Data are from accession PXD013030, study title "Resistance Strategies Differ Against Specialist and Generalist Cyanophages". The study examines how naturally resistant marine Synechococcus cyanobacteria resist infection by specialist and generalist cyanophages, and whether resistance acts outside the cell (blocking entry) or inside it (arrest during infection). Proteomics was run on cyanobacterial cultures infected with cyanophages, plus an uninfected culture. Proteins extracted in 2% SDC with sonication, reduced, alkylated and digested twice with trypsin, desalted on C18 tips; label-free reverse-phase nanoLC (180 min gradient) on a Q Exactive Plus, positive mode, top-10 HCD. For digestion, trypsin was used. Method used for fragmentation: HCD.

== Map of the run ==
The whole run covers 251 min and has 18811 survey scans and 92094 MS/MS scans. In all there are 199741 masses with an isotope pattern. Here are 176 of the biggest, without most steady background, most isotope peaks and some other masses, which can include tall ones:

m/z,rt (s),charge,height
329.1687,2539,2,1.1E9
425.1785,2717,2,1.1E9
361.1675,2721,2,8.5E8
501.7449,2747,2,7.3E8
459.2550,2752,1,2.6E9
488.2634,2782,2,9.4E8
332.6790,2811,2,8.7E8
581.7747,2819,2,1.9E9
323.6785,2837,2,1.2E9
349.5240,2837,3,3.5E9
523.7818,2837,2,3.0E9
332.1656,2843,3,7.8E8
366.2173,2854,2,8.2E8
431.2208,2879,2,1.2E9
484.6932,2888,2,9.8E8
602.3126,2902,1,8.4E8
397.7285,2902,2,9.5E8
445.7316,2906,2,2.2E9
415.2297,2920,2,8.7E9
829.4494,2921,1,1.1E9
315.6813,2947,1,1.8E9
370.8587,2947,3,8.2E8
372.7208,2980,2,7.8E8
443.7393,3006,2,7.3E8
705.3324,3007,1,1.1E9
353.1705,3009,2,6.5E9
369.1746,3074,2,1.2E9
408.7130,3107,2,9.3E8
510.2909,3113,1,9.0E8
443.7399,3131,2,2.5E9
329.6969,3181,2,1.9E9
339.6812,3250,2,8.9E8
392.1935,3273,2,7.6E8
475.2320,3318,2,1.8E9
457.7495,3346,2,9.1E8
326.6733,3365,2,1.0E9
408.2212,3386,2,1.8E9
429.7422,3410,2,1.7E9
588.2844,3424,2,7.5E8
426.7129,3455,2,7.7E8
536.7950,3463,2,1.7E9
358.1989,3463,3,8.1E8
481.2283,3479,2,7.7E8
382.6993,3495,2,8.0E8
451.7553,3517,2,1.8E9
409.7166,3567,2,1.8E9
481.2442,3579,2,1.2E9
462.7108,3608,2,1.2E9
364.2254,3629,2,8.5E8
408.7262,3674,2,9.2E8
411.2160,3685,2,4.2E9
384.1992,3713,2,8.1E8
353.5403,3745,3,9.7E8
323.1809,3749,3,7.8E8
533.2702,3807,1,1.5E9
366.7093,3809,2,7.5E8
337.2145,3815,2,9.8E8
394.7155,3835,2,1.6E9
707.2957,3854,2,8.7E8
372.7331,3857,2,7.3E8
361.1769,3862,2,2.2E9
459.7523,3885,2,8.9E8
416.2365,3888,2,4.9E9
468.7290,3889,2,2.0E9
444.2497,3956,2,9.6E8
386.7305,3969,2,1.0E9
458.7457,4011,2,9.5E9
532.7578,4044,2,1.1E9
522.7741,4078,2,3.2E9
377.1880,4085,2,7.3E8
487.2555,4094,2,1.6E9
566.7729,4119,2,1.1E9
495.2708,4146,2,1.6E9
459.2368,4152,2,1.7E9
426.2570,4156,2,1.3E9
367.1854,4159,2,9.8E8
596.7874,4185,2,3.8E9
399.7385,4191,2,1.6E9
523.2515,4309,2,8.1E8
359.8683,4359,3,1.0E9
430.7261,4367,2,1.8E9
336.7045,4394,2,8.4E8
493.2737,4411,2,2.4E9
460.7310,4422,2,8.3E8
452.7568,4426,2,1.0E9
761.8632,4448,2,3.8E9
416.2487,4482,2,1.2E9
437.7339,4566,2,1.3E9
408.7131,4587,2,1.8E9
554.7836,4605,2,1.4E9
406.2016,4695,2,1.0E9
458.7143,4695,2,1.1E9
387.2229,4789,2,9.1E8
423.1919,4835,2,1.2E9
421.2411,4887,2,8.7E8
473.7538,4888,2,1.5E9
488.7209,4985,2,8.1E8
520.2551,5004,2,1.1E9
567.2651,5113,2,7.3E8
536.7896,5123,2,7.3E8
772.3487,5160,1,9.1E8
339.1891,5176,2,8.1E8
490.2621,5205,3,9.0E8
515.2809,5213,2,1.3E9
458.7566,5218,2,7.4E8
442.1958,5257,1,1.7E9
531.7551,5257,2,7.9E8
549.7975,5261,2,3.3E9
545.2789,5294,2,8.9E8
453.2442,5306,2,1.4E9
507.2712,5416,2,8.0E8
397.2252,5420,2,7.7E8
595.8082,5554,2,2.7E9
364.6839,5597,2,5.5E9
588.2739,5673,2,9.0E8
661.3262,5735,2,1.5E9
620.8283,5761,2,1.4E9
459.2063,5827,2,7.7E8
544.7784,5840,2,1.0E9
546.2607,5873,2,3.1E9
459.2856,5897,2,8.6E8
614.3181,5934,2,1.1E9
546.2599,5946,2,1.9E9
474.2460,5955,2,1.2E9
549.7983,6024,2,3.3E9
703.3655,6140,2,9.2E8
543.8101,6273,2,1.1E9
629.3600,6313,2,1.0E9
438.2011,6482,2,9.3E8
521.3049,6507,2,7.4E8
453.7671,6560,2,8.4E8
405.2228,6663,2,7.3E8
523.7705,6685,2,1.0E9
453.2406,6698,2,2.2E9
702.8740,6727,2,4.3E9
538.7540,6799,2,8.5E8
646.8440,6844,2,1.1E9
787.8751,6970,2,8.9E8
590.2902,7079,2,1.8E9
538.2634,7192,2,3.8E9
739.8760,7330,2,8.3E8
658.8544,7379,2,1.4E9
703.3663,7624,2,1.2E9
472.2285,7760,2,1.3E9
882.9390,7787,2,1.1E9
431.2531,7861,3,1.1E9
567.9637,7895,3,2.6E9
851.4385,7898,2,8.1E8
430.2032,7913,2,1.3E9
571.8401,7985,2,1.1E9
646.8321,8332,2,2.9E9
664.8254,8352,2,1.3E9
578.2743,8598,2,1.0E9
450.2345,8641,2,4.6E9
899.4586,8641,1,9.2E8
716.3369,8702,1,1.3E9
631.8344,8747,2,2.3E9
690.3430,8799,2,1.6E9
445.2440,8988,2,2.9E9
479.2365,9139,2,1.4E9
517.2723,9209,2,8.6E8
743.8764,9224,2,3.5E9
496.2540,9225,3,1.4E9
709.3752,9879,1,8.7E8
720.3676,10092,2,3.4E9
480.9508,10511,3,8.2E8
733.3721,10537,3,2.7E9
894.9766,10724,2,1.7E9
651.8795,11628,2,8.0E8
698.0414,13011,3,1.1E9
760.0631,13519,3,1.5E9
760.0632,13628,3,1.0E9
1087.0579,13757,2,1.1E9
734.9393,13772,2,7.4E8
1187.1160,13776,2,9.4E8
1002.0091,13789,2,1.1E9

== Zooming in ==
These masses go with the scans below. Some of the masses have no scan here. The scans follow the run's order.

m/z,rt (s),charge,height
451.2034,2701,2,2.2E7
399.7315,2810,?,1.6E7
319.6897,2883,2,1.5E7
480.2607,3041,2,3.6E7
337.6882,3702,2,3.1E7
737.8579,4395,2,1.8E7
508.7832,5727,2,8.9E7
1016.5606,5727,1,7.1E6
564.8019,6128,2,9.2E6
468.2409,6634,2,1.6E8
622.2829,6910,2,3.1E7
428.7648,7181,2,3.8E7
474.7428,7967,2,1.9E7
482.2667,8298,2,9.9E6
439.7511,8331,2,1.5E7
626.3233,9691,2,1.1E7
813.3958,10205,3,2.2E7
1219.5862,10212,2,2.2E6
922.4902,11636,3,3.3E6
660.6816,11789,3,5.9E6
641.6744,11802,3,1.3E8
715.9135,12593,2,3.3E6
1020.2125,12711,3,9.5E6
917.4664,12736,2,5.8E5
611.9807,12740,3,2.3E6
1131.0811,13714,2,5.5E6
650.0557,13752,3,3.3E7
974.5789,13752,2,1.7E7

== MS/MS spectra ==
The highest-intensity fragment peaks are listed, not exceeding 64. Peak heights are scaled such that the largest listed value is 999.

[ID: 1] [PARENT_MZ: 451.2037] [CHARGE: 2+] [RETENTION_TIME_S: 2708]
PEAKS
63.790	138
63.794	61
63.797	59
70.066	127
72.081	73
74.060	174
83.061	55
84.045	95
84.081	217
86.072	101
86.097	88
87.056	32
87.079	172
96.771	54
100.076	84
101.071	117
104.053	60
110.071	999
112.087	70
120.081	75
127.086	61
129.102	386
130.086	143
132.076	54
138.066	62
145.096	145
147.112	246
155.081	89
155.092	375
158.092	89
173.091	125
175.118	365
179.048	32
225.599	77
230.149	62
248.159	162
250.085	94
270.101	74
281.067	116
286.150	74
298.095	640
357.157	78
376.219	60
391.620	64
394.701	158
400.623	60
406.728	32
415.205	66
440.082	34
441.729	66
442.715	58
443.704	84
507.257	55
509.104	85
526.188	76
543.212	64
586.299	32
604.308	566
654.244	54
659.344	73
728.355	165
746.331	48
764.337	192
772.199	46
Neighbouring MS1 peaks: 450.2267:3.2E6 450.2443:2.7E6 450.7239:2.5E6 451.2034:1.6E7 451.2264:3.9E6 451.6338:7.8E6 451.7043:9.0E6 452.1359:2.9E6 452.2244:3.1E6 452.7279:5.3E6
Peaks accounted for: 147.11 y1 +K, 248.16 y2 +T, 376.22 y3 +Q, 507.26 y4 +M, 604.31 y5 +P, 764.34 y6 +C[+57.0215], 298.10 b2 +HC[+57.0215], 526.19 b4 +PM, 654.24 b5 +Q, 129.10 y1-H2O, 130.09 y1-NH3, 230.15 y2-H2O, 586.30 y5-H2O, 746.33 y6-H2O, 270.10 a2, 357.16 internal-PMQ, 70.07 imm(P), 74.06 imm(T), 84.05 imm(Q-NH3), 84.08 imm(K-NH3), 101.07 imm(Q), 104.05 imm(M), 110.07 imm(H)
Putative IDs:
1. HC[+57.0215]PMQTK - 0.99

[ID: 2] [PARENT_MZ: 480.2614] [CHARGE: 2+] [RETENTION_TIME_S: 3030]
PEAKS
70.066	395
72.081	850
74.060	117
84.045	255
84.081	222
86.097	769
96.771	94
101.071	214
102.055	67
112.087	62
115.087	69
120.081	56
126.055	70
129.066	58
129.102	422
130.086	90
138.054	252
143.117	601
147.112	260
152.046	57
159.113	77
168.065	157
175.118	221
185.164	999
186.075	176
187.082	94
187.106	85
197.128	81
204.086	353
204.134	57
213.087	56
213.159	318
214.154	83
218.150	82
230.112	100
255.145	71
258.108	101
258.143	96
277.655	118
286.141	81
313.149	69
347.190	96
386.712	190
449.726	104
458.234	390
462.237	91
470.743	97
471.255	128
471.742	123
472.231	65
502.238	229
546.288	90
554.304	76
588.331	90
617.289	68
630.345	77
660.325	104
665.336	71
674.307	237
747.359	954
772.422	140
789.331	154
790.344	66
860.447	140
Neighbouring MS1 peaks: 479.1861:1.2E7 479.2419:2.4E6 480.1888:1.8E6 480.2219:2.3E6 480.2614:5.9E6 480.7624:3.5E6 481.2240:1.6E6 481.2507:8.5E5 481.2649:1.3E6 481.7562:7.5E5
Peaks accounted for: 147.11 y1 +K, 218.15 y2 +A, 347.19 y3 +E, 546.29 y5 +AQ, 660.33 y6 +N, 747.36 y7 +S, 860.45 y8 +I, 213.16 b2 +VI, 129.10 y1-H2O, 130.09 y1-NH3, 185.16 a2, 471.26 precursor-H2O++, 471.74 precursor-NH3++, 230.11 internal-QE-CO, 258.11 internal-QE, 72.08 imm(V), 84.05 imm(E-H2O), 84.08 imm(K-NH3), 86.10 imm(L/I), 101.07 imm(Q), 102.06 imm(E)
Putative IDs:
1. VISNAQEAK - 0.50
2. VLSNAQEAK - 0.50
Leucine and isoleucine cannot be told apart here.

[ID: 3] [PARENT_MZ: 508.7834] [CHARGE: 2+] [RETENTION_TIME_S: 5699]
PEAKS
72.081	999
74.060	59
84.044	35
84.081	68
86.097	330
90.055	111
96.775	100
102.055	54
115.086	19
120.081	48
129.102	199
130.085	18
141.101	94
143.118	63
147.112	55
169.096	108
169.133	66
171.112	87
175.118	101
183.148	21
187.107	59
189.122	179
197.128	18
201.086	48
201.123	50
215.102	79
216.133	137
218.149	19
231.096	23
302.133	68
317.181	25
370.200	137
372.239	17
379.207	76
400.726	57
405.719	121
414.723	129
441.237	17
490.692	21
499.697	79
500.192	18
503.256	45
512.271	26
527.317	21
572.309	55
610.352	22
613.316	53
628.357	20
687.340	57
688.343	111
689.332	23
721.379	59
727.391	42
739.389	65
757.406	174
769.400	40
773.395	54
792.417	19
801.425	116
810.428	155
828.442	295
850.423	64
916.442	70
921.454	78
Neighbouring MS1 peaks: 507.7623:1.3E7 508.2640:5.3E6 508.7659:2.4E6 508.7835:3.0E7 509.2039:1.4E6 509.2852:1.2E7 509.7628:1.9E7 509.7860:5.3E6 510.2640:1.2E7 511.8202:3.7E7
Peaks accounted for: 90.06 y1 +A, 189.12 y2 +V, 801.43 y8, 216.13 b2 +SK, 317.18 b3 +T, 527.32 b5 +PL, 628.36 b6 +T, 757.41 b7 +E, 379.21 b7++, 828.44 b8 +A, 414.72 b8++, 171.11 y2-H2O, 610.35 b6-H2O, 739.39 b7-H2O, 370.20 b7-H2O++, 810.43 b8-H2O, 405.72 b8-H2O++, 201.09 internal-EA, 231.10 internal-TE, 302.13 internal-TEA, 512.27 internal-PLTEA, 72.08 imm(V), 74.06 imm(T), 84.04 imm(E-H2O), 84.08 imm(K-NH3), 86.10 imm(L/I), 102.06 imm(E)
Putative IDs:
1. SKTPLTEAVA - 0.99

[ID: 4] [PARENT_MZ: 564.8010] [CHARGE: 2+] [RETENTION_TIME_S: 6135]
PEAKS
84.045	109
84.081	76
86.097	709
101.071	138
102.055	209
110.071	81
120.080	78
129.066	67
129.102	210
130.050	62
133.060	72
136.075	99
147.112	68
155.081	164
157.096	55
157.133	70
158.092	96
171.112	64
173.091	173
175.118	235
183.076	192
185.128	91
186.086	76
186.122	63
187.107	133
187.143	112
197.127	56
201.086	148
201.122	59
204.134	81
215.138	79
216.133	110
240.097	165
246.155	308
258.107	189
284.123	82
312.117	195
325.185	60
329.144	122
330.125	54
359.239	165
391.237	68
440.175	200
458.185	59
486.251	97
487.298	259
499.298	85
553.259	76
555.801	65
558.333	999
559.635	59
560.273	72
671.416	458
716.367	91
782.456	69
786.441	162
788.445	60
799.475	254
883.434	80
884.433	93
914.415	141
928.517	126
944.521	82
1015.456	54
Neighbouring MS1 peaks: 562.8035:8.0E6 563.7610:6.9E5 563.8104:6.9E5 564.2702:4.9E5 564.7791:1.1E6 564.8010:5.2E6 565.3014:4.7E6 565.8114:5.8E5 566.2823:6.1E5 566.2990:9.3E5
Peaks accounted for: 175.12 y1 +R, 246.16 y2 +A, 359.24 y3 +L, 487.30 y4 +Q, 558.33 y5 +A, 671.42 y6 +L, 329.14 b3 +QAE, 458.19 b4 +E, 158.09 y1-NH3, 183.08 b2-NH3, 312.12 b3-NH3, 440.18 b4-H2O, 553.26 b5-H2O, 101.07 a1, 555.80 precursor-H2O++, 157.13 internal-LA-CO, 173.09 internal-AE-CO, 185.13 internal-LA, 201.09 internal-AE, 330.13 internal-AEE, 84.05 imm(E-H2O), 86.10 imm(L/I), 102.06 imm(E)
Putative IDs:
1. QAEELAQLAR - 0.99

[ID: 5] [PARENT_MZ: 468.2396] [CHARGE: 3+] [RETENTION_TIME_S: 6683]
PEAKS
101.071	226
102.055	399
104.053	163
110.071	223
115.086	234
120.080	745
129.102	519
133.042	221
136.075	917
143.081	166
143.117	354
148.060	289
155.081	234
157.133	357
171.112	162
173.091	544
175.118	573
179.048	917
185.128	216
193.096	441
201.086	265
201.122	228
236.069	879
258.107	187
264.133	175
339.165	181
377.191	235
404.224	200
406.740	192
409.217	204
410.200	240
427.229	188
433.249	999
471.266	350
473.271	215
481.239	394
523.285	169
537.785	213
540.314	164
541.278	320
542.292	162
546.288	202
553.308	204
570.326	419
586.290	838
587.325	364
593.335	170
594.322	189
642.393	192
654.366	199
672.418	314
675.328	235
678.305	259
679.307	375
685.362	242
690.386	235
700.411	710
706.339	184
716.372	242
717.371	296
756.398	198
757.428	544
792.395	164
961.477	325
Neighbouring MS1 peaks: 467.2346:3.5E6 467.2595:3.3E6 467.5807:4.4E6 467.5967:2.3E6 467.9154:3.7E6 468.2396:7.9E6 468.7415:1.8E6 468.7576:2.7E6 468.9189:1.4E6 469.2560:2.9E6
Peaks accounted for: 175.12 y1 +R, 404.22 y4 +TGA, 541.28 y5 +H, 654.37 y6 +I, 409.22 y7++ +Y, 961.48 y9 +GS, 481.24 y9++, 537.79 y10++ +I, 201.09 b2 +AE, 258.11 b3 +G, 173.09 a2, 102.06 imm(E), 110.07 imm(H), 136.08 imm(Y)
Putative IDs:
1. AEGAIGSYIHTGAR - 0.99

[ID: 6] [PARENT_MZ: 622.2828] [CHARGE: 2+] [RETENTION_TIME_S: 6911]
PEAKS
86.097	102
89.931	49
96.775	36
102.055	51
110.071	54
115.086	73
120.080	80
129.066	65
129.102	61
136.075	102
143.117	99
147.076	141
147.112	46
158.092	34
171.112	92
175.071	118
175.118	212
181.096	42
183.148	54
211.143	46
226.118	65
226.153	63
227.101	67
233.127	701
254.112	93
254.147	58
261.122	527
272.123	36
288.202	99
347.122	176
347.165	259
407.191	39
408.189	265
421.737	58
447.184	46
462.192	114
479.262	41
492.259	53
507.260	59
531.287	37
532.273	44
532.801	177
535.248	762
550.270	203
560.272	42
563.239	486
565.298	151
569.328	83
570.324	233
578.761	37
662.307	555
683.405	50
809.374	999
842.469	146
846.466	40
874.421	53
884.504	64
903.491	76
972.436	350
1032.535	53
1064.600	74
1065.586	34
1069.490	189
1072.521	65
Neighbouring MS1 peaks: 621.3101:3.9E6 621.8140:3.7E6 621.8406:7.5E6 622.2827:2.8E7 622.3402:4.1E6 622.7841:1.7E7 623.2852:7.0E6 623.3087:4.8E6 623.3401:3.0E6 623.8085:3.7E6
Peaks accounted for: 175.12 y1 +R, 347.17 y3 +GD, 462.19 y4 +D, 563.24 y5 +T, 662.31 y6 +V, 809.37 y7 +F, 972.44 y8 +Y, 1069.49 y9 +P, 535.25 y9++, 578.76 y10++ +S, 175.07 b2 +SS, 272.12 b3 +P, 158.09 y1-NH3, 254.11 b3-H2O, 147.08 a2, 233.13 internal-PY-CO, 261.12 internal-PY, 408.19 internal-PYF, 507.26 internal-PYFV, 120.08 imm(F), 136.08 imm(Y)
Putative IDs:
1. SSPYFVTDGDR - 0.99

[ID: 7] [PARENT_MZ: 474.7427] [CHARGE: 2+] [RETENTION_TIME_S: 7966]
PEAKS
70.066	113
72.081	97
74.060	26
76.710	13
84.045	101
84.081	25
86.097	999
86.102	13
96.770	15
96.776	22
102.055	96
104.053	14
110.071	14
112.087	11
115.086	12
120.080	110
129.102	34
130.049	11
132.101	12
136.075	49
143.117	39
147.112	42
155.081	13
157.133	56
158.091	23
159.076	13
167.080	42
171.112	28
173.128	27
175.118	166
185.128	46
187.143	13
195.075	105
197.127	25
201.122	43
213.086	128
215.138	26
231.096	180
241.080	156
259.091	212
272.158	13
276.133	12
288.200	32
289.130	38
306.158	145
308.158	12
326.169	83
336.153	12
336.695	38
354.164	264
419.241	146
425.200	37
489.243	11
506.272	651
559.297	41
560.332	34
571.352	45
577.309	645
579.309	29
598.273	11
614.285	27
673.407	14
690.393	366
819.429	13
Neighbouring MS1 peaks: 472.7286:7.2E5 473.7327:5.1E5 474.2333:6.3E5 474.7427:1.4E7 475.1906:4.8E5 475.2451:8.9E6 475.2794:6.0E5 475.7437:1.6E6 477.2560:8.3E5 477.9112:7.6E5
Peaks accounted for: 175.12 y1 +R, 306.16 y2 +M, 419.24 y3 +L, 506.27 y4 +S, 577.31 y5 +A, 690.39 y6 +L, 819.43 y7 +E, 259.09 b2 +EE, 158.09 y1-NH3, 289.13 y2-NH3, 489.24 y4-NH3, 559.30 y5-H2O, 336.70 y6-H2O++, 241.08 b2-H2O, 354.16 b3-H2O, 425.20 b4-H2O, 102.06 a1, 231.10 a2, 157.13 internal-LA-CO, 159.08 internal-AS, 173.13 internal-SL-CO, 185.13 internal-LA, 201.12 internal-SL, 272.16 internal-LAS, 84.05 imm(E-H2O), 86.10 imm(L/I), 104.05 imm(M), 112.09 imm(R-NH3)
Putative IDs:
1. EELASLMR - 0.99

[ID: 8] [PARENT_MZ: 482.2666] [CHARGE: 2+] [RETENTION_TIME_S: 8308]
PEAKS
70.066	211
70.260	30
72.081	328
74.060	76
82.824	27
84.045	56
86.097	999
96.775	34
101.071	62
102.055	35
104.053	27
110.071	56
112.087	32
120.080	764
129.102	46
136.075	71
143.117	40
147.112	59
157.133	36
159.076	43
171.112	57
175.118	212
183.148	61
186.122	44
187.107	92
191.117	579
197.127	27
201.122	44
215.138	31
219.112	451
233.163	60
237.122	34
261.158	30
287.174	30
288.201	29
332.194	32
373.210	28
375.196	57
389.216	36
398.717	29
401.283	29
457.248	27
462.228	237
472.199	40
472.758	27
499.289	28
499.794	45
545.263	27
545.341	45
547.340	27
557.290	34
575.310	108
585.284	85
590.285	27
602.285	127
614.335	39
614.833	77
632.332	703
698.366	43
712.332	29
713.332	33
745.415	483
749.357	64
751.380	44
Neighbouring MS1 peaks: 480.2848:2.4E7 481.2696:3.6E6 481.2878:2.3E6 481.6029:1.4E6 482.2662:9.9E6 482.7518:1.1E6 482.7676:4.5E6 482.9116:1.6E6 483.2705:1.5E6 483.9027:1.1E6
Peaks accounted for: 175.12 y1 +R, 375.20 y3 +AE, 462.23 y4 +S, 575.31 y5 +L, 632.33 y6 +G, 745.42 y7 +L, 373.21 y7++, 219.11 b2 +AF, 332.19 b3 +L, 389.22 b4 +G, 191.12 a2, 143.12 internal-LG-CO, 159.08 internal-SA, 171.11 internal-LG, 201.12 internal-LS, 233.16 internal-FL-CO, 261.16 internal-FL, 84.05 imm(E-H2O), 86.10 imm(L/I), 102.06 imm(E), 112.09 imm(R-NH3), 120.08 imm(F)
Putative IDs:
1. AFLGLSAER - 0.90

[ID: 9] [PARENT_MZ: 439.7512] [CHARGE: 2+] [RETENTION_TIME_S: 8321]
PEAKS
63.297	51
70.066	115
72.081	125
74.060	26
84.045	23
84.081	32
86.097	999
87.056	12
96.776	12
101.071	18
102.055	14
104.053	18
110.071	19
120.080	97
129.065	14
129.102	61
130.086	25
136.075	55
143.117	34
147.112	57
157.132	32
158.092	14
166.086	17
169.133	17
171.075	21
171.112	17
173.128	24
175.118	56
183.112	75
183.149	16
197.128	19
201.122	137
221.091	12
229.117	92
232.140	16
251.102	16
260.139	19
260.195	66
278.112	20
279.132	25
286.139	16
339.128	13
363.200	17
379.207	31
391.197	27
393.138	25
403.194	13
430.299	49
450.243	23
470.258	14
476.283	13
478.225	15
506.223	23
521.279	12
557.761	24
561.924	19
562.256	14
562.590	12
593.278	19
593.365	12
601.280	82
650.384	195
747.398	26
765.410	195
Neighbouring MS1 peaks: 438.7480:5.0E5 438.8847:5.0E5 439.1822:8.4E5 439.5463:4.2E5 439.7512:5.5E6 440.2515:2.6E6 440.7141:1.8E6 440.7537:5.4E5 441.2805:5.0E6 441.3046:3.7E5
Peaks accounted for: 147.11 y1 +K, 260.20 y2 +L, 430.30 y4 +GL, 593.37 y5 +Y, 650.38 y6 +G, 765.41 y7 +D, 229.12 b2 +LD, 286.14 b3 +G, 506.22 b5 +YG, 129.10 y1-H2O, 130.09 y1-NH3, 747.40 y7-H2O, 201.12 a2, 478.23 a5, 143.12 internal-GL-CO, 171.11 internal-GL, 221.09 internal-GY, 278.11 internal-GYG, 391.20 internal-GYGL, 393.14 internal-DGYG, 84.08 imm(K-NH3), 86.10 imm(L/I), 136.08 imm(Y)
Putative IDs:
1. LDGYGLLK - 0.99

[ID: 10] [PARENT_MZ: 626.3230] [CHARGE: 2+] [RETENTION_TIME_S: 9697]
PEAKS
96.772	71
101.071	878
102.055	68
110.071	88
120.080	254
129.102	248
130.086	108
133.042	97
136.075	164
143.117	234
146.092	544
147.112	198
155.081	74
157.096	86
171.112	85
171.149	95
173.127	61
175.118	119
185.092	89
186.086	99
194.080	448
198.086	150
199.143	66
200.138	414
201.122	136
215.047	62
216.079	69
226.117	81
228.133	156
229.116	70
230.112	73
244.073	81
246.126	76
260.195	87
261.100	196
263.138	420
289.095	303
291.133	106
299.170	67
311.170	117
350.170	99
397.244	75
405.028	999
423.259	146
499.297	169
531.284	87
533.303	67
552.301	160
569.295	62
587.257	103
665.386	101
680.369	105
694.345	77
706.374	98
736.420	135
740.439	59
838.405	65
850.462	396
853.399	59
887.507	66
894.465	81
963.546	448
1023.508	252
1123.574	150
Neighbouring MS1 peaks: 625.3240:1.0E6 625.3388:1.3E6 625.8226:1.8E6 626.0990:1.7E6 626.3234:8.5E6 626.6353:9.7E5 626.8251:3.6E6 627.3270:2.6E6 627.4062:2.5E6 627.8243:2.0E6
Peaks accounted for: 147.11 y1 +K, 260.20 y2 +L, 423.26 y3 +Y, 552.30 y4 +E, 665.39 y5 +I, 736.42 y6 +A, 850.46 y7 +N, 963.55 y8 +L, 1123.57 y9 +C[+57.0215], 289.10 b2 +[+57.0215]-AC[+57.0215], 587.26 b5 +LNA, 129.10 y1-H2O, 130.09 y1-NH3, 101.07 a1, 261.10 a2, 299.17 internal-LNA, 102.06 imm(E), 133.04 imm(C(cam)), 136.08 imm(Y)
Putative IDs:
1. [+57.0215]-AC[+57.0215]LNAIEYLK - 0.85

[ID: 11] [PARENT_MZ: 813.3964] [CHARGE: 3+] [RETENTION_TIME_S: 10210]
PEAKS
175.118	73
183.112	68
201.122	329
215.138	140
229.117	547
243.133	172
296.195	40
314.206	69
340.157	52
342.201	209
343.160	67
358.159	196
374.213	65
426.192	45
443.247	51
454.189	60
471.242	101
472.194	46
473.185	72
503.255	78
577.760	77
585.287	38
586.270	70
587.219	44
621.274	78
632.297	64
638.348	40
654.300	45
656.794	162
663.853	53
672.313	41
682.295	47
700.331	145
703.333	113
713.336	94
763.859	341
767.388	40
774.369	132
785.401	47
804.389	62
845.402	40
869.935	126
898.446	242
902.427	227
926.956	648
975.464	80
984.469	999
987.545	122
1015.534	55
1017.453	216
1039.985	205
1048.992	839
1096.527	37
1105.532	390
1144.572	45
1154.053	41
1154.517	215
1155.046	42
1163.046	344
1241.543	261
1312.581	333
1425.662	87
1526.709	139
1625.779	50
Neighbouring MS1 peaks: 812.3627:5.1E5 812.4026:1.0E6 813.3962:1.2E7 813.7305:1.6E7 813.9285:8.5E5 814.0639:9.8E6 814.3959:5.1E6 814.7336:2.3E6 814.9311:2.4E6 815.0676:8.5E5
Peaks accounted for: 175.12 y1 +R, 374.21 y3 +AQ, 503.26 y4 +E, 632.30 y5 +E, 703.33 y6 +A, 774.37 y7 +A, 845.40 y8 +A, 902.43 y9 +G, 1017.45 y10 +D, 1154.52 y11 +H, 577.76 y11++, 1241.54 y12 +S, 621.27 y12++, 1312.58 y13 +A, 656.79 y13++, 1425.66 y14 +I, 713.34 y14++, 1526.71 y15 +T, 763.86 y15++, 1625.78 y16 +V, 869.94 y17++ +I, 898.45 y18++ +G, 926.96 y19++ +G, 984.47 y20++ +D, 1048.99 y21++ +E, 1105.53 y22++ +I, 1163.05 y23++ +D, 229.12 b2 +ID, 342.20 b3 +I, 471.24 b4 +E, 586.27 b5 +D, 804.39 y16-H2O++, 975.46 y20-H2O++, 1039.99 y21-H2O++, 1096.53 y22-H2O++, 682.30 b7-H2O, 201.12 a2, 314.21 a3, 443.25 a4, 215.14 internal-TI, 243.13 internal-IE, 343.16 internal-DGGI, 358.16 internal-DIE, 473.19 internal-DIED
Putative IDs:
1. IDIEDGGIVTIASHDGAAAEEAQR - 0.99

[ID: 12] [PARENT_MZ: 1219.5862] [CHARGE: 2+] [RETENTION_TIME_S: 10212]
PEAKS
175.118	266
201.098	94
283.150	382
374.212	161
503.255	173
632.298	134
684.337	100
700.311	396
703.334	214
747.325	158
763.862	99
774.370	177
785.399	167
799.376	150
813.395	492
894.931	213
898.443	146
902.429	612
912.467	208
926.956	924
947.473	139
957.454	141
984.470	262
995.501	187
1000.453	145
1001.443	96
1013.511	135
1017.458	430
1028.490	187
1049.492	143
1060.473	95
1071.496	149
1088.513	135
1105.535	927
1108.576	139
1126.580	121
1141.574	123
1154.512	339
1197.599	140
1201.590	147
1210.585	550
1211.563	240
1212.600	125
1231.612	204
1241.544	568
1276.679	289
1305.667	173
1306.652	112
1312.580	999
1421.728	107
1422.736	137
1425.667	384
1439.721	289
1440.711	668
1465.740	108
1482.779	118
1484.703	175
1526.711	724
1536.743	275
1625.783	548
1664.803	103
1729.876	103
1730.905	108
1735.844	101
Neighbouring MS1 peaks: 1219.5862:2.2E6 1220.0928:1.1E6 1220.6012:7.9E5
The same neutral mass as scan 11, in a different charge state and at about the same time. The peaks in common include scan 11's y14, y15, y15++, y16, y18++, y19++, y20++ and y22++.
Peaks accounted for: 175.12 y1 +R, 374.21 y3 +AQ, 503.26 y4 +E, 632.30 y5 +E, 703.33 y6 +A, 774.37 y7 +A, 902.43 y9 +GA, 1017.46 y10 +D, 1154.51 y11 +H, 1241.54 y12 +S, 1312.58 y13 +A, 1425.67 y14 +I, 1526.71 y15 +T, 763.86 y15++, 1625.78 y16 +V, 898.44 y18++ +GI, 926.96 y19++ +G, 984.47 y20++ +D, 1105.54 y22++ +IE, 700.31 b7, 813.40 b8 +I, 912.47 b9 +V, 1013.51 b10 +T, 1421.73 b14, 1536.74 b15 +D, 1664.80 b17 +GA, 1735.84 b18 +A, 995.50 b10-H2O, 1108.58 b11-H2O, 894.93 b19-H2O++, 785.40 a8, 1210.59 precursor-H2O++, 1422.74 b14 iso1
Putative IDs:
1. IDIEDGGIVTIASHDGAAAEEAQR - 0.99

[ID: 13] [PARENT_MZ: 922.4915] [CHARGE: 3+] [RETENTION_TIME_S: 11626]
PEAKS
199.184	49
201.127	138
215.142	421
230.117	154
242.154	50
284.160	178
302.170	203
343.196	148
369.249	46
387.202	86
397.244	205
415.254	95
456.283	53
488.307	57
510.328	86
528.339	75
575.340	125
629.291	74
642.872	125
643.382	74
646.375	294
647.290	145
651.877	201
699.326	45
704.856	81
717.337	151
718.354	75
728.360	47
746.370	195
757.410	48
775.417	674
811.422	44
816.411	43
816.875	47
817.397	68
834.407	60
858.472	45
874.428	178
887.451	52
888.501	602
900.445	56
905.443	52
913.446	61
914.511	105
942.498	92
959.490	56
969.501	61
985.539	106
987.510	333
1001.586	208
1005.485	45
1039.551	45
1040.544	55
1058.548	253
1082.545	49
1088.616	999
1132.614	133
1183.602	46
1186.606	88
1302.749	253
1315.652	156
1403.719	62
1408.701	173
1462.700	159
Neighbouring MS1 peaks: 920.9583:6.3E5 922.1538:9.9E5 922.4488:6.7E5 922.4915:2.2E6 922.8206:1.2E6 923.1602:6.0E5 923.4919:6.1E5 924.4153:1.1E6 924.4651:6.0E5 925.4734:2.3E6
Peaks accounted for: 488.31 y4, 575.34 y5 +S, 646.38 y6 +A, 775.42 y7 +E, 888.50 y8 +L, 1001.59 y9 +L, 1088.62 y10 +S, 1302.75 y12 +TL, 651.88 y12++, 1005.49 b9, 757.41 y7-H2O, 642.87 y12-H2O++, 284.16 internal-TLS-H2O, 302.17 internal-TLS, 415.25 internal-TLSL
Putative IDs:
1. M[+15.9949]SAKTDEILESLKTLSLLEASELVK via the M+1 peak - 0.90

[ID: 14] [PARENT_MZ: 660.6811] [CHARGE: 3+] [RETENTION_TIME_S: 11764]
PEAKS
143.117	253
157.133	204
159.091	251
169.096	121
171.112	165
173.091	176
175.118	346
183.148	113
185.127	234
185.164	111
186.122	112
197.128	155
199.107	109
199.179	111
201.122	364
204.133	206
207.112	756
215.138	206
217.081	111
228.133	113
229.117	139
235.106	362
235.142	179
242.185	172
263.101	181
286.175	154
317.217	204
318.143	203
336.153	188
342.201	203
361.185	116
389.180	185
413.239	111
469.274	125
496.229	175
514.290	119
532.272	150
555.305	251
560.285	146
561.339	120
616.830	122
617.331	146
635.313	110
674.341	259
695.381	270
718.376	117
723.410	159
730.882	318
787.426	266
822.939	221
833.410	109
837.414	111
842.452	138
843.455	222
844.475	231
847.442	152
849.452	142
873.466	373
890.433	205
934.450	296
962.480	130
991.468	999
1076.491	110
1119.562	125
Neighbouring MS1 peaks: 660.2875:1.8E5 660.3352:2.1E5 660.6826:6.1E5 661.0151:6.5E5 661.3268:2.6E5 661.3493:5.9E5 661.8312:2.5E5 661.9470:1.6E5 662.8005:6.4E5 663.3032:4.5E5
Peaks accounted for: no ion series assigned
Putative IDs: no confident match

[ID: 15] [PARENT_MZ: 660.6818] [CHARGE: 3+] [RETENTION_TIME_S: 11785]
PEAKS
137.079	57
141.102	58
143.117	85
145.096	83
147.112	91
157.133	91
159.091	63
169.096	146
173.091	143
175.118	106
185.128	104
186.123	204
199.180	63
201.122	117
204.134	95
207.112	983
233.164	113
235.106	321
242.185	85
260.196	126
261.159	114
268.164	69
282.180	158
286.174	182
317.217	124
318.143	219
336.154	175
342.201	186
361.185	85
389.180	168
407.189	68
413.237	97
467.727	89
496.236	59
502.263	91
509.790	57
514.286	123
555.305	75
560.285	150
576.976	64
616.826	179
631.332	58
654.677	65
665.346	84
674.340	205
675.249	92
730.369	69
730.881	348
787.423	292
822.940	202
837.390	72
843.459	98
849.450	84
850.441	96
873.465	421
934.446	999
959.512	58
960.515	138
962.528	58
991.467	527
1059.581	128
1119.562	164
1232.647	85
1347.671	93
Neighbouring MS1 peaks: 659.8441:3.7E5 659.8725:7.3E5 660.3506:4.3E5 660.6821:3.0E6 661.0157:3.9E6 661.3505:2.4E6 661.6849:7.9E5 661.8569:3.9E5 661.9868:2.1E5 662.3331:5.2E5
Peaks accounted for: 147.11 y1 +K, 260.20 y2 +I, 665.35 y5 +EFE, 837.39 y7 +GD, 934.45 y8 +P, 467.73 y8++, 1119.56 y9 +K[+57.0215], 560.29 y9++, 1232.65 y10 +L, 616.83 y10++, 1347.67 y11 +D, 674.34 y11++, 730.88 y12++ +L, 787.42 y13++ +L, 822.94 y14++ +A, 873.47 y15++ +T, 235.11 b2 +AY, 336.15 b3 +T, 407.19 b4 +A, 242.19 y2-H2O, 318.14 b3-H2O, 389.18 b4-H2O, 502.26 b5-H2O, 730.37 b7-H2O, 843.46 b8-H2O, 207.11 a2, 654.68 precursor-H2O+++, 145.10 internal-TA-CO, 157.13 internal-AL-CO, 173.09 internal-TA, 185.13 internal-AL, 268.16 internal-TAL-H2O, 286.17 internal-TAL, 342.20 internal-LLD, 413.24 internal-ALLD
Putative IDs:
1. AYTALLDLK[+57.0215]PGDEFEIK - 0.70

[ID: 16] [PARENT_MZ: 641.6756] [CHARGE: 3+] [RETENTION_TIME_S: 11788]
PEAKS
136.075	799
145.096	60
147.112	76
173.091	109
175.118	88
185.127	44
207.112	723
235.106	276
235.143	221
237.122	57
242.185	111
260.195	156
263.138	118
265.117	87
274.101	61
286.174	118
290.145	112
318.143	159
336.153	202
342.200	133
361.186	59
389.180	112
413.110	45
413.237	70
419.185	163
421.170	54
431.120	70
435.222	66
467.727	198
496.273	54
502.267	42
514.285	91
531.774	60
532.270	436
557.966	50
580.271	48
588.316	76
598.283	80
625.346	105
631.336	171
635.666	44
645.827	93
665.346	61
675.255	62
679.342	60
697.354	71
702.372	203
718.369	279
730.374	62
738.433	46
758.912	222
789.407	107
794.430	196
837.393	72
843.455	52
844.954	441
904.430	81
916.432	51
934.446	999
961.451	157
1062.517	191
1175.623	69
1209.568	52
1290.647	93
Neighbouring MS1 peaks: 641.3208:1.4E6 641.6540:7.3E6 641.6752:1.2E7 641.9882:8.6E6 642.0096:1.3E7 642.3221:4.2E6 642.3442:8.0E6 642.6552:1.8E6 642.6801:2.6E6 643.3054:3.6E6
Peaks accounted for: 147.11 y1 +K, 260.20 y2 +I, 665.35 y5 +EFE, 837.39 y7 +GD, 934.45 y8 +P, 467.73 y8++, 531.77 y9++ +K, 1175.62 y10 +L, 588.32 y10++, 1290.65 y11 +D, 645.83 y11++, 702.37 y12++ +L, 758.91 y13++ +L, 794.43 y14++ +A, 844.95 y15++ +T, 235.11 b2 +AY, 336.15 b3 +T, 242.19 y2-H2O, 916.43 y8-H2O, 318.14 b3-H2O, 389.18 b4-H2O, 502.27 b5-H2O, 730.37 b7-H2O, 843.46 b8-H2O, 207.11 a2, 635.67 precursor-H2O+++, 145.10 internal-TA-CO, 173.09 internal-TA, 185.13 internal-AL, 237.12 internal-YT-CO, 265.12 internal-YT, 286.17 internal-TAL, 342.20 internal-LLD, 413.24 internal-ALLD, 675.26 internal-PGDEFE, 136.08 imm(Y)
Putative IDs:
1. AYTALLDLKPGDEFEIK - 0.99

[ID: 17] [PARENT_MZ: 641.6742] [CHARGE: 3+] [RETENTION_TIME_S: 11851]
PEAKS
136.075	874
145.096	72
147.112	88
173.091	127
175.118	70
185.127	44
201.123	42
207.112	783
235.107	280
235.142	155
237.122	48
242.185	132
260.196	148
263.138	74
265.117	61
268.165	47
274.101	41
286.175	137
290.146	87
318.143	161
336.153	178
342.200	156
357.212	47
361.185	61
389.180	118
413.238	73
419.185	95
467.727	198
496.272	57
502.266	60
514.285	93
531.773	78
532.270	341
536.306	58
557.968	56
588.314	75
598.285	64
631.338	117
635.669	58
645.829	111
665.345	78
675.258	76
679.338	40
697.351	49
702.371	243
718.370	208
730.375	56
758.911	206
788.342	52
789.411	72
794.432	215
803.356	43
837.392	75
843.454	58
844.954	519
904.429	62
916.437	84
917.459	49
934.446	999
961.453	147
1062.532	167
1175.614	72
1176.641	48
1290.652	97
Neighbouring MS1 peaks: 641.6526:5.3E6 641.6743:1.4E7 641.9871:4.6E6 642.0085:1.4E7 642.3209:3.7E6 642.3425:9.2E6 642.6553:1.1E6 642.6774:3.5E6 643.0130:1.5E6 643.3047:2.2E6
The same precursor as scan 16. The peaks in common include scan 16's y10, y10++, y11, y11++, y12++, y13++, y14++ and y15++.
Peaks accounted for: 147.11 y1 +K, 260.20 y2 +I, 536.31 y4 +FE, 665.35 y5 +E, 837.39 y7 +GD, 934.45 y8 +P, 467.73 y8++, 1062.53 y9 +K, 531.77 y9++, 1175.61 y10 +L, 588.31 y10++, 1290.65 y11 +D, 645.83 y11++, 702.37 y12++ +L, 758.91 y13++ +L, 794.43 y14++ +A, 844.95 y15++ +T, 235.11 b2 +AY, 336.15 b3 +T, 242.19 y2-H2O, 916.44 y8-H2O, 318.14 b3-H2O, 389.18 b4-H2O, 502.27 b5-H2O, 730.38 b7-H2O, 843.45 b8-H2O, 207.11 a2, 635.67 precursor-H2O+++, 145.10 internal-TA-CO, 173.09 internal-TA, 185.13 internal-AL, 237.12 internal-YT-CO, 265.12 internal-YT, 268.17 internal-TAL-H2O, 286.18 internal-TAL, 342.20 internal-LLD, 357.21 internal-DLK, 413.24 internal-ALLD, 675.26 internal-PGDEFE, 136.08 imm(Y)
Putative IDs:
1. AYTALLDLKPGDEFEIK - 0.99

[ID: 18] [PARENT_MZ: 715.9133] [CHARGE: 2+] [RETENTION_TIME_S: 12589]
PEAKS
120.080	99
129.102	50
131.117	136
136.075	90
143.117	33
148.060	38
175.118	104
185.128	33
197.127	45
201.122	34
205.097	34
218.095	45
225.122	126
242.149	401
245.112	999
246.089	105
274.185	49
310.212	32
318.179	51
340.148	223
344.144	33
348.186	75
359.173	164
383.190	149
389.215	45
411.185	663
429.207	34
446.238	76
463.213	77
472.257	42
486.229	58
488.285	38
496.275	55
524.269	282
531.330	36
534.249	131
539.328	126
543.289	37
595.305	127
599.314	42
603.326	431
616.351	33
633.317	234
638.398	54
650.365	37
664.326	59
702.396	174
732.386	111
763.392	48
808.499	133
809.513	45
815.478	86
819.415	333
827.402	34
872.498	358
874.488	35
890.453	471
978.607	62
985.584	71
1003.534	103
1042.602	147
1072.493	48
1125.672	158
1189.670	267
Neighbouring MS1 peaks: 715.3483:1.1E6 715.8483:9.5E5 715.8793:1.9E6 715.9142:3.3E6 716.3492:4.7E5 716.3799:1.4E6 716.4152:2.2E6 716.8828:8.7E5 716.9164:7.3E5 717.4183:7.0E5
Peaks accounted for: 175.12 y1 +R, 603.33 y5, 702.40 y6 +V, 815.48 y7 +L, 872.50 y8 +G, 985.58 y9 +L, 1042.60 y10 +G, 1189.67 y11 +F, 242.15 b2 +[+57.0215]-IA, 389.22 b3 +F, 446.24 b4 +G, 539.33 y5-CH4SO, 638.40 y6-CH4SO, 808.50 y8-CH4SO, 978.61 y10-CH4SO, 1125.67 y11-CH4SO, 143.12 a1, 310.21 internal-LVP, 318.18 internal-FGL, 120.08 imm(F)
Putative IDs:
1. [+57.0215]-IAFGLGLVPAM[+15.9949]LR - 0.55

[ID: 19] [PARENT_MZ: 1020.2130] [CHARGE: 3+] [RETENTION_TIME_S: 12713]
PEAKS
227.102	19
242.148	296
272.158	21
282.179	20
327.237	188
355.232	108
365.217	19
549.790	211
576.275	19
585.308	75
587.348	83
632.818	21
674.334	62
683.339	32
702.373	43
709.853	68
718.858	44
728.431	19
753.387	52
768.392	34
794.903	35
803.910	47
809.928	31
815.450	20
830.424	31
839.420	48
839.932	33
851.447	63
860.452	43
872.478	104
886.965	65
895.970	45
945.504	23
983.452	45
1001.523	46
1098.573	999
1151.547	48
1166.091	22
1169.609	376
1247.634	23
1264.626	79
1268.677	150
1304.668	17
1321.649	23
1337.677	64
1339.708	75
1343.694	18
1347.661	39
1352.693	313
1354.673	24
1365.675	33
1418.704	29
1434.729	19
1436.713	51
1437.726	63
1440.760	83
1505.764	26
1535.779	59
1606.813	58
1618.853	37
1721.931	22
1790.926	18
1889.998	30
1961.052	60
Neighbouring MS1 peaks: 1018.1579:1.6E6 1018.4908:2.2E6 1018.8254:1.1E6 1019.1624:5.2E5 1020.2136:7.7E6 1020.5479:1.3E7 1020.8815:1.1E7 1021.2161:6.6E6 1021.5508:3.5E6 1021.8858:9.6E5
Peaks accounted for: 587.35 y5, 702.37 y6 +D, 815.45 y7 +L, 872.48 y8 +G, 1001.52 y9 +E, 1098.57 y10 +P, 549.79 y10++, 1169.61 y11 +A, 585.31 y11++, 1268.68 y12 +V, 1339.71 y13 +A, 1440.76 y14 +T, 1721.93 y17 +PAI, 1166.09 y24++, 1247.63 y25++ +Y, 1352.69 y27++ +PL, 242.15 b3 +AIG, 355.23 b4 +L, 728.43 b7 +PLY, 1337.68 b14, 1434.73 b15 +P, 1505.76 b16 +A, 753.39 b16++, 1618.85 b17 +I, 809.93 b17++, 860.45 b18++ +T, 1790.93 b19 +A, 895.97 b19++, 1890.00 b20 +V, 945.50 b20++, 1961.05 b21 +A, 1343.69 y27-H2O++, 851.45 b18-H2O++, 886.97 b19-H2O++, 327.24 a4, 227.10 internal-PE, 272.16 internal-TAV, 282.18 internal-PAI
Putative IDs:
1. AIGLPLYAAEGHGSPAITAVAPEGLDAEVLR - 0.99

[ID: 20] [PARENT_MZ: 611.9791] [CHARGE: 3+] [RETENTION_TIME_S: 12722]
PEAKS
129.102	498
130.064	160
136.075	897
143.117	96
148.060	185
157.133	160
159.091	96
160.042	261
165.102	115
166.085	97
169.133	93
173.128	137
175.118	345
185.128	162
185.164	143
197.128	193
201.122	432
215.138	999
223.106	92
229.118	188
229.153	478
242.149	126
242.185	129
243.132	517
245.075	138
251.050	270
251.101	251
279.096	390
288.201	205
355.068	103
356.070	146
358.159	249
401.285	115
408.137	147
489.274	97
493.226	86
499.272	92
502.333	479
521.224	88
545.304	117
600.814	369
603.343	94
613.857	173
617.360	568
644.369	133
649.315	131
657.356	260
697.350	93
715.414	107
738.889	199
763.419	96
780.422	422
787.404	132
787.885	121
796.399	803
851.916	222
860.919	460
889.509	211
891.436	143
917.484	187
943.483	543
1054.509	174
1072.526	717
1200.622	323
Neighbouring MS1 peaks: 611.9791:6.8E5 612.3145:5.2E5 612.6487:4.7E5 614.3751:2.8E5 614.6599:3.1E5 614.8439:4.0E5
Peaks accounted for: 175.12 y1 +R, 288.20 y2 +L, 401.29 y3 +I, 502.33 y4 +T, 617.36 y5 +D, 780.42 y6 +Y, 943.48 y7 +Y, 1072.53 y8 +E, 1200.62 y9 +K, 600.81 y9++, 657.36 y10++ +L, 738.89 y11++ +Y, 796.40 y12++ +D, 860.92 y13++ +E, 243.13 b2 +LE, 358.16 b3 +D, 521.22 b4 +Y, 891.44 b7 +LKE, 1054.51 b8 +Y, 787.89 y12-NH3++, 851.92 y13-H2O++, 215.14 a2, 493.23 a4, 242.19 internal-LK, 245.08 internal-ED, 251.10 internal-DY-CO, 279.10 internal-DY, 408.14 internal-EDY, 136.08 imm(Y)
Putative IDs:
1. LEDYLKEYYDTILR - 0.99

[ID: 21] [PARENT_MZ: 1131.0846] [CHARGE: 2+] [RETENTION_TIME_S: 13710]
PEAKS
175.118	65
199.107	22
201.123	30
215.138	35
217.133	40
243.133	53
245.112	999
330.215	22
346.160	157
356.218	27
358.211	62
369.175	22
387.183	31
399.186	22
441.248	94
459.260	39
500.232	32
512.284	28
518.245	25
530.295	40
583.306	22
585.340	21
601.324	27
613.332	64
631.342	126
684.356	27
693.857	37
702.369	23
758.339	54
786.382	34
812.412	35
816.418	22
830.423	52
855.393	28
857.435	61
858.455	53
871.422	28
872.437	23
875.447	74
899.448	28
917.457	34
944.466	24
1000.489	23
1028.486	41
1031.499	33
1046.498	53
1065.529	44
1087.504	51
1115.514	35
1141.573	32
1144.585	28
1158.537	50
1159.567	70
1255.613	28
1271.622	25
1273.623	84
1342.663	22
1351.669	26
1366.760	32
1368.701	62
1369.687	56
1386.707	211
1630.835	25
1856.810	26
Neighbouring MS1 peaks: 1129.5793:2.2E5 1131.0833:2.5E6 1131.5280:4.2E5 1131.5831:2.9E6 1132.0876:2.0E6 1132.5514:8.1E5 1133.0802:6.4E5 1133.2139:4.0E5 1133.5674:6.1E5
Peaks accounted for: 245.11 y2 +PE, 346.16 y3 +T, 518.25 y5 +TA, 875.45 y8 +PFI, 243.13 b2 +IE, 356.22 b3 +L, 601.32 b6 +SSA, 702.37 b7 +T, 830.42 b8 +Q, 917.46 b9 +S, 1046.50 b10 +E, 1159.57 b11 +I, 1273.62 b12 +N, 1386.71 b13 +L, 1630.84 b15 +PF, 399.19 y4-H2O, 500.23 y5-H2O, 857.44 y8-H2O, 583.31 b6-H2O, 684.36 b7-H2O, 812.41 b8-H2O, 899.45 b9-H2O, 1028.49 b10-H2O, 1141.57 b11-H2O, 1255.61 b12-H2O, 1368.70 b13-H2O, 1369.69 b13-NH3, 215.14 a2, 199.11 internal-TP, 201.12 internal-LS, 358.21 internal-LPF, 459.26 internal-PFIT, 530.30 internal-PFITA, 631.34 internal-PFITAT
Putative IDs:
1. IELSSATQSEINLPFITATPE - 0.99

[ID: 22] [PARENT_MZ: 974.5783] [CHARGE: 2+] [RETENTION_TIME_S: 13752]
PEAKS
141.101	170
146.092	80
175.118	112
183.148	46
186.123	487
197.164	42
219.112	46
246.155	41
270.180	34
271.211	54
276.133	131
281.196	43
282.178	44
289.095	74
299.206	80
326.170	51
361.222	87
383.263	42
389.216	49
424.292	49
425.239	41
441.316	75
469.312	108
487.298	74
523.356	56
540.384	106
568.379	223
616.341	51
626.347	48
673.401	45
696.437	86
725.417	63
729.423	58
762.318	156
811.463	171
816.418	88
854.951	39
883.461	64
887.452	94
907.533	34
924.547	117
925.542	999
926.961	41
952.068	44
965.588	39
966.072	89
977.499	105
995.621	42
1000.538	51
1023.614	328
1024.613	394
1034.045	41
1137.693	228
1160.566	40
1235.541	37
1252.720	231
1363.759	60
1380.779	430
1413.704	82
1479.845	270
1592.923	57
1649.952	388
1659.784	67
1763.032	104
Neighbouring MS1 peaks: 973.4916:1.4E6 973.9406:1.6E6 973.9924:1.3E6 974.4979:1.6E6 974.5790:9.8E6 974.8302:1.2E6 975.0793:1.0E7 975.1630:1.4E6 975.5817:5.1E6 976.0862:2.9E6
Peaks accounted for: 175.12 y1 +R, 246.16 y2 +A, 925.54 y8, 1024.61 y9 +V, 1137.69 y10 +L, 1252.72 y11 +D, 1380.78 y12 +Q, 1479.85 y13 +V, 1592.92 y14 +L, 469.31 b4, 568.38 b5 +V, 696.44 b6 +Q, 811.46 b7 +D, 924.55 b8 +L, 1023.61 b9 +V, 1363.76 y12-NH3, 441.32 a4, 540.38 a5, 995.62 a9, 966.07 precursor-NH3++, 425.24 internal-DLVP
Putative IDs:
1. KINLVQDLVPILEQVAR - 0.99

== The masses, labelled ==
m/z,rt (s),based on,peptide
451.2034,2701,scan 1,HC[+57.0215]PMQTK
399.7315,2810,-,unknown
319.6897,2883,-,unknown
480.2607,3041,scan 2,VISNAQEAK (I or L uncertain)
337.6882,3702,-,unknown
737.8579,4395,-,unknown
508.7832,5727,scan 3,SKTPLTEAVA
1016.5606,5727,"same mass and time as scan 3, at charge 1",SKTPLTEAVA
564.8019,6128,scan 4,QAEELAQLAR
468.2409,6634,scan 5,AEGAIGSYIHTGAR
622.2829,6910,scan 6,SSPYFVTDGDR
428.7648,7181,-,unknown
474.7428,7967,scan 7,EELASLMR
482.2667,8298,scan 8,AFLGLSAER
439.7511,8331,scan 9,LDGYGLLK
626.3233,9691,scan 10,[+57.0215]-AC[+57.0215]LNAIEYLK
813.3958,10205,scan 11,IDIEDGGIVTIASHDGAAAEEAQR
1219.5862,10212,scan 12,IDIEDGGIVTIASHDGAAAEEAQR
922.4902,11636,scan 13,M[+15.9949]SAKTDEILESLKTLSLLEASELVK via the M+1 peak
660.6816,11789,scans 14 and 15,AYTALLDLK[+57.0215]PGDEFEIK (uncertain)
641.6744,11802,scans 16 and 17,AYTALLDLKPGDEFEIK
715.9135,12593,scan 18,[+57.0215]-IAFGLGLVPAM[+15.9949]LR (uncertain)
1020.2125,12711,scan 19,AIGLPLYAAEGHGSPAITAVAPEGLDAEVLR
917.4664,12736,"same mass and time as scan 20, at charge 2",LEDYLKEYYDTILR
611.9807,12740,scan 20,LEDYLKEYYDTILR
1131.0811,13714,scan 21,IELSSATQSEINLPFITATPE
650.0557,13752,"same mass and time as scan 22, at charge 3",KINLVQDLVPILEQVAR
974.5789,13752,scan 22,KINLVQDLVPILEQVAR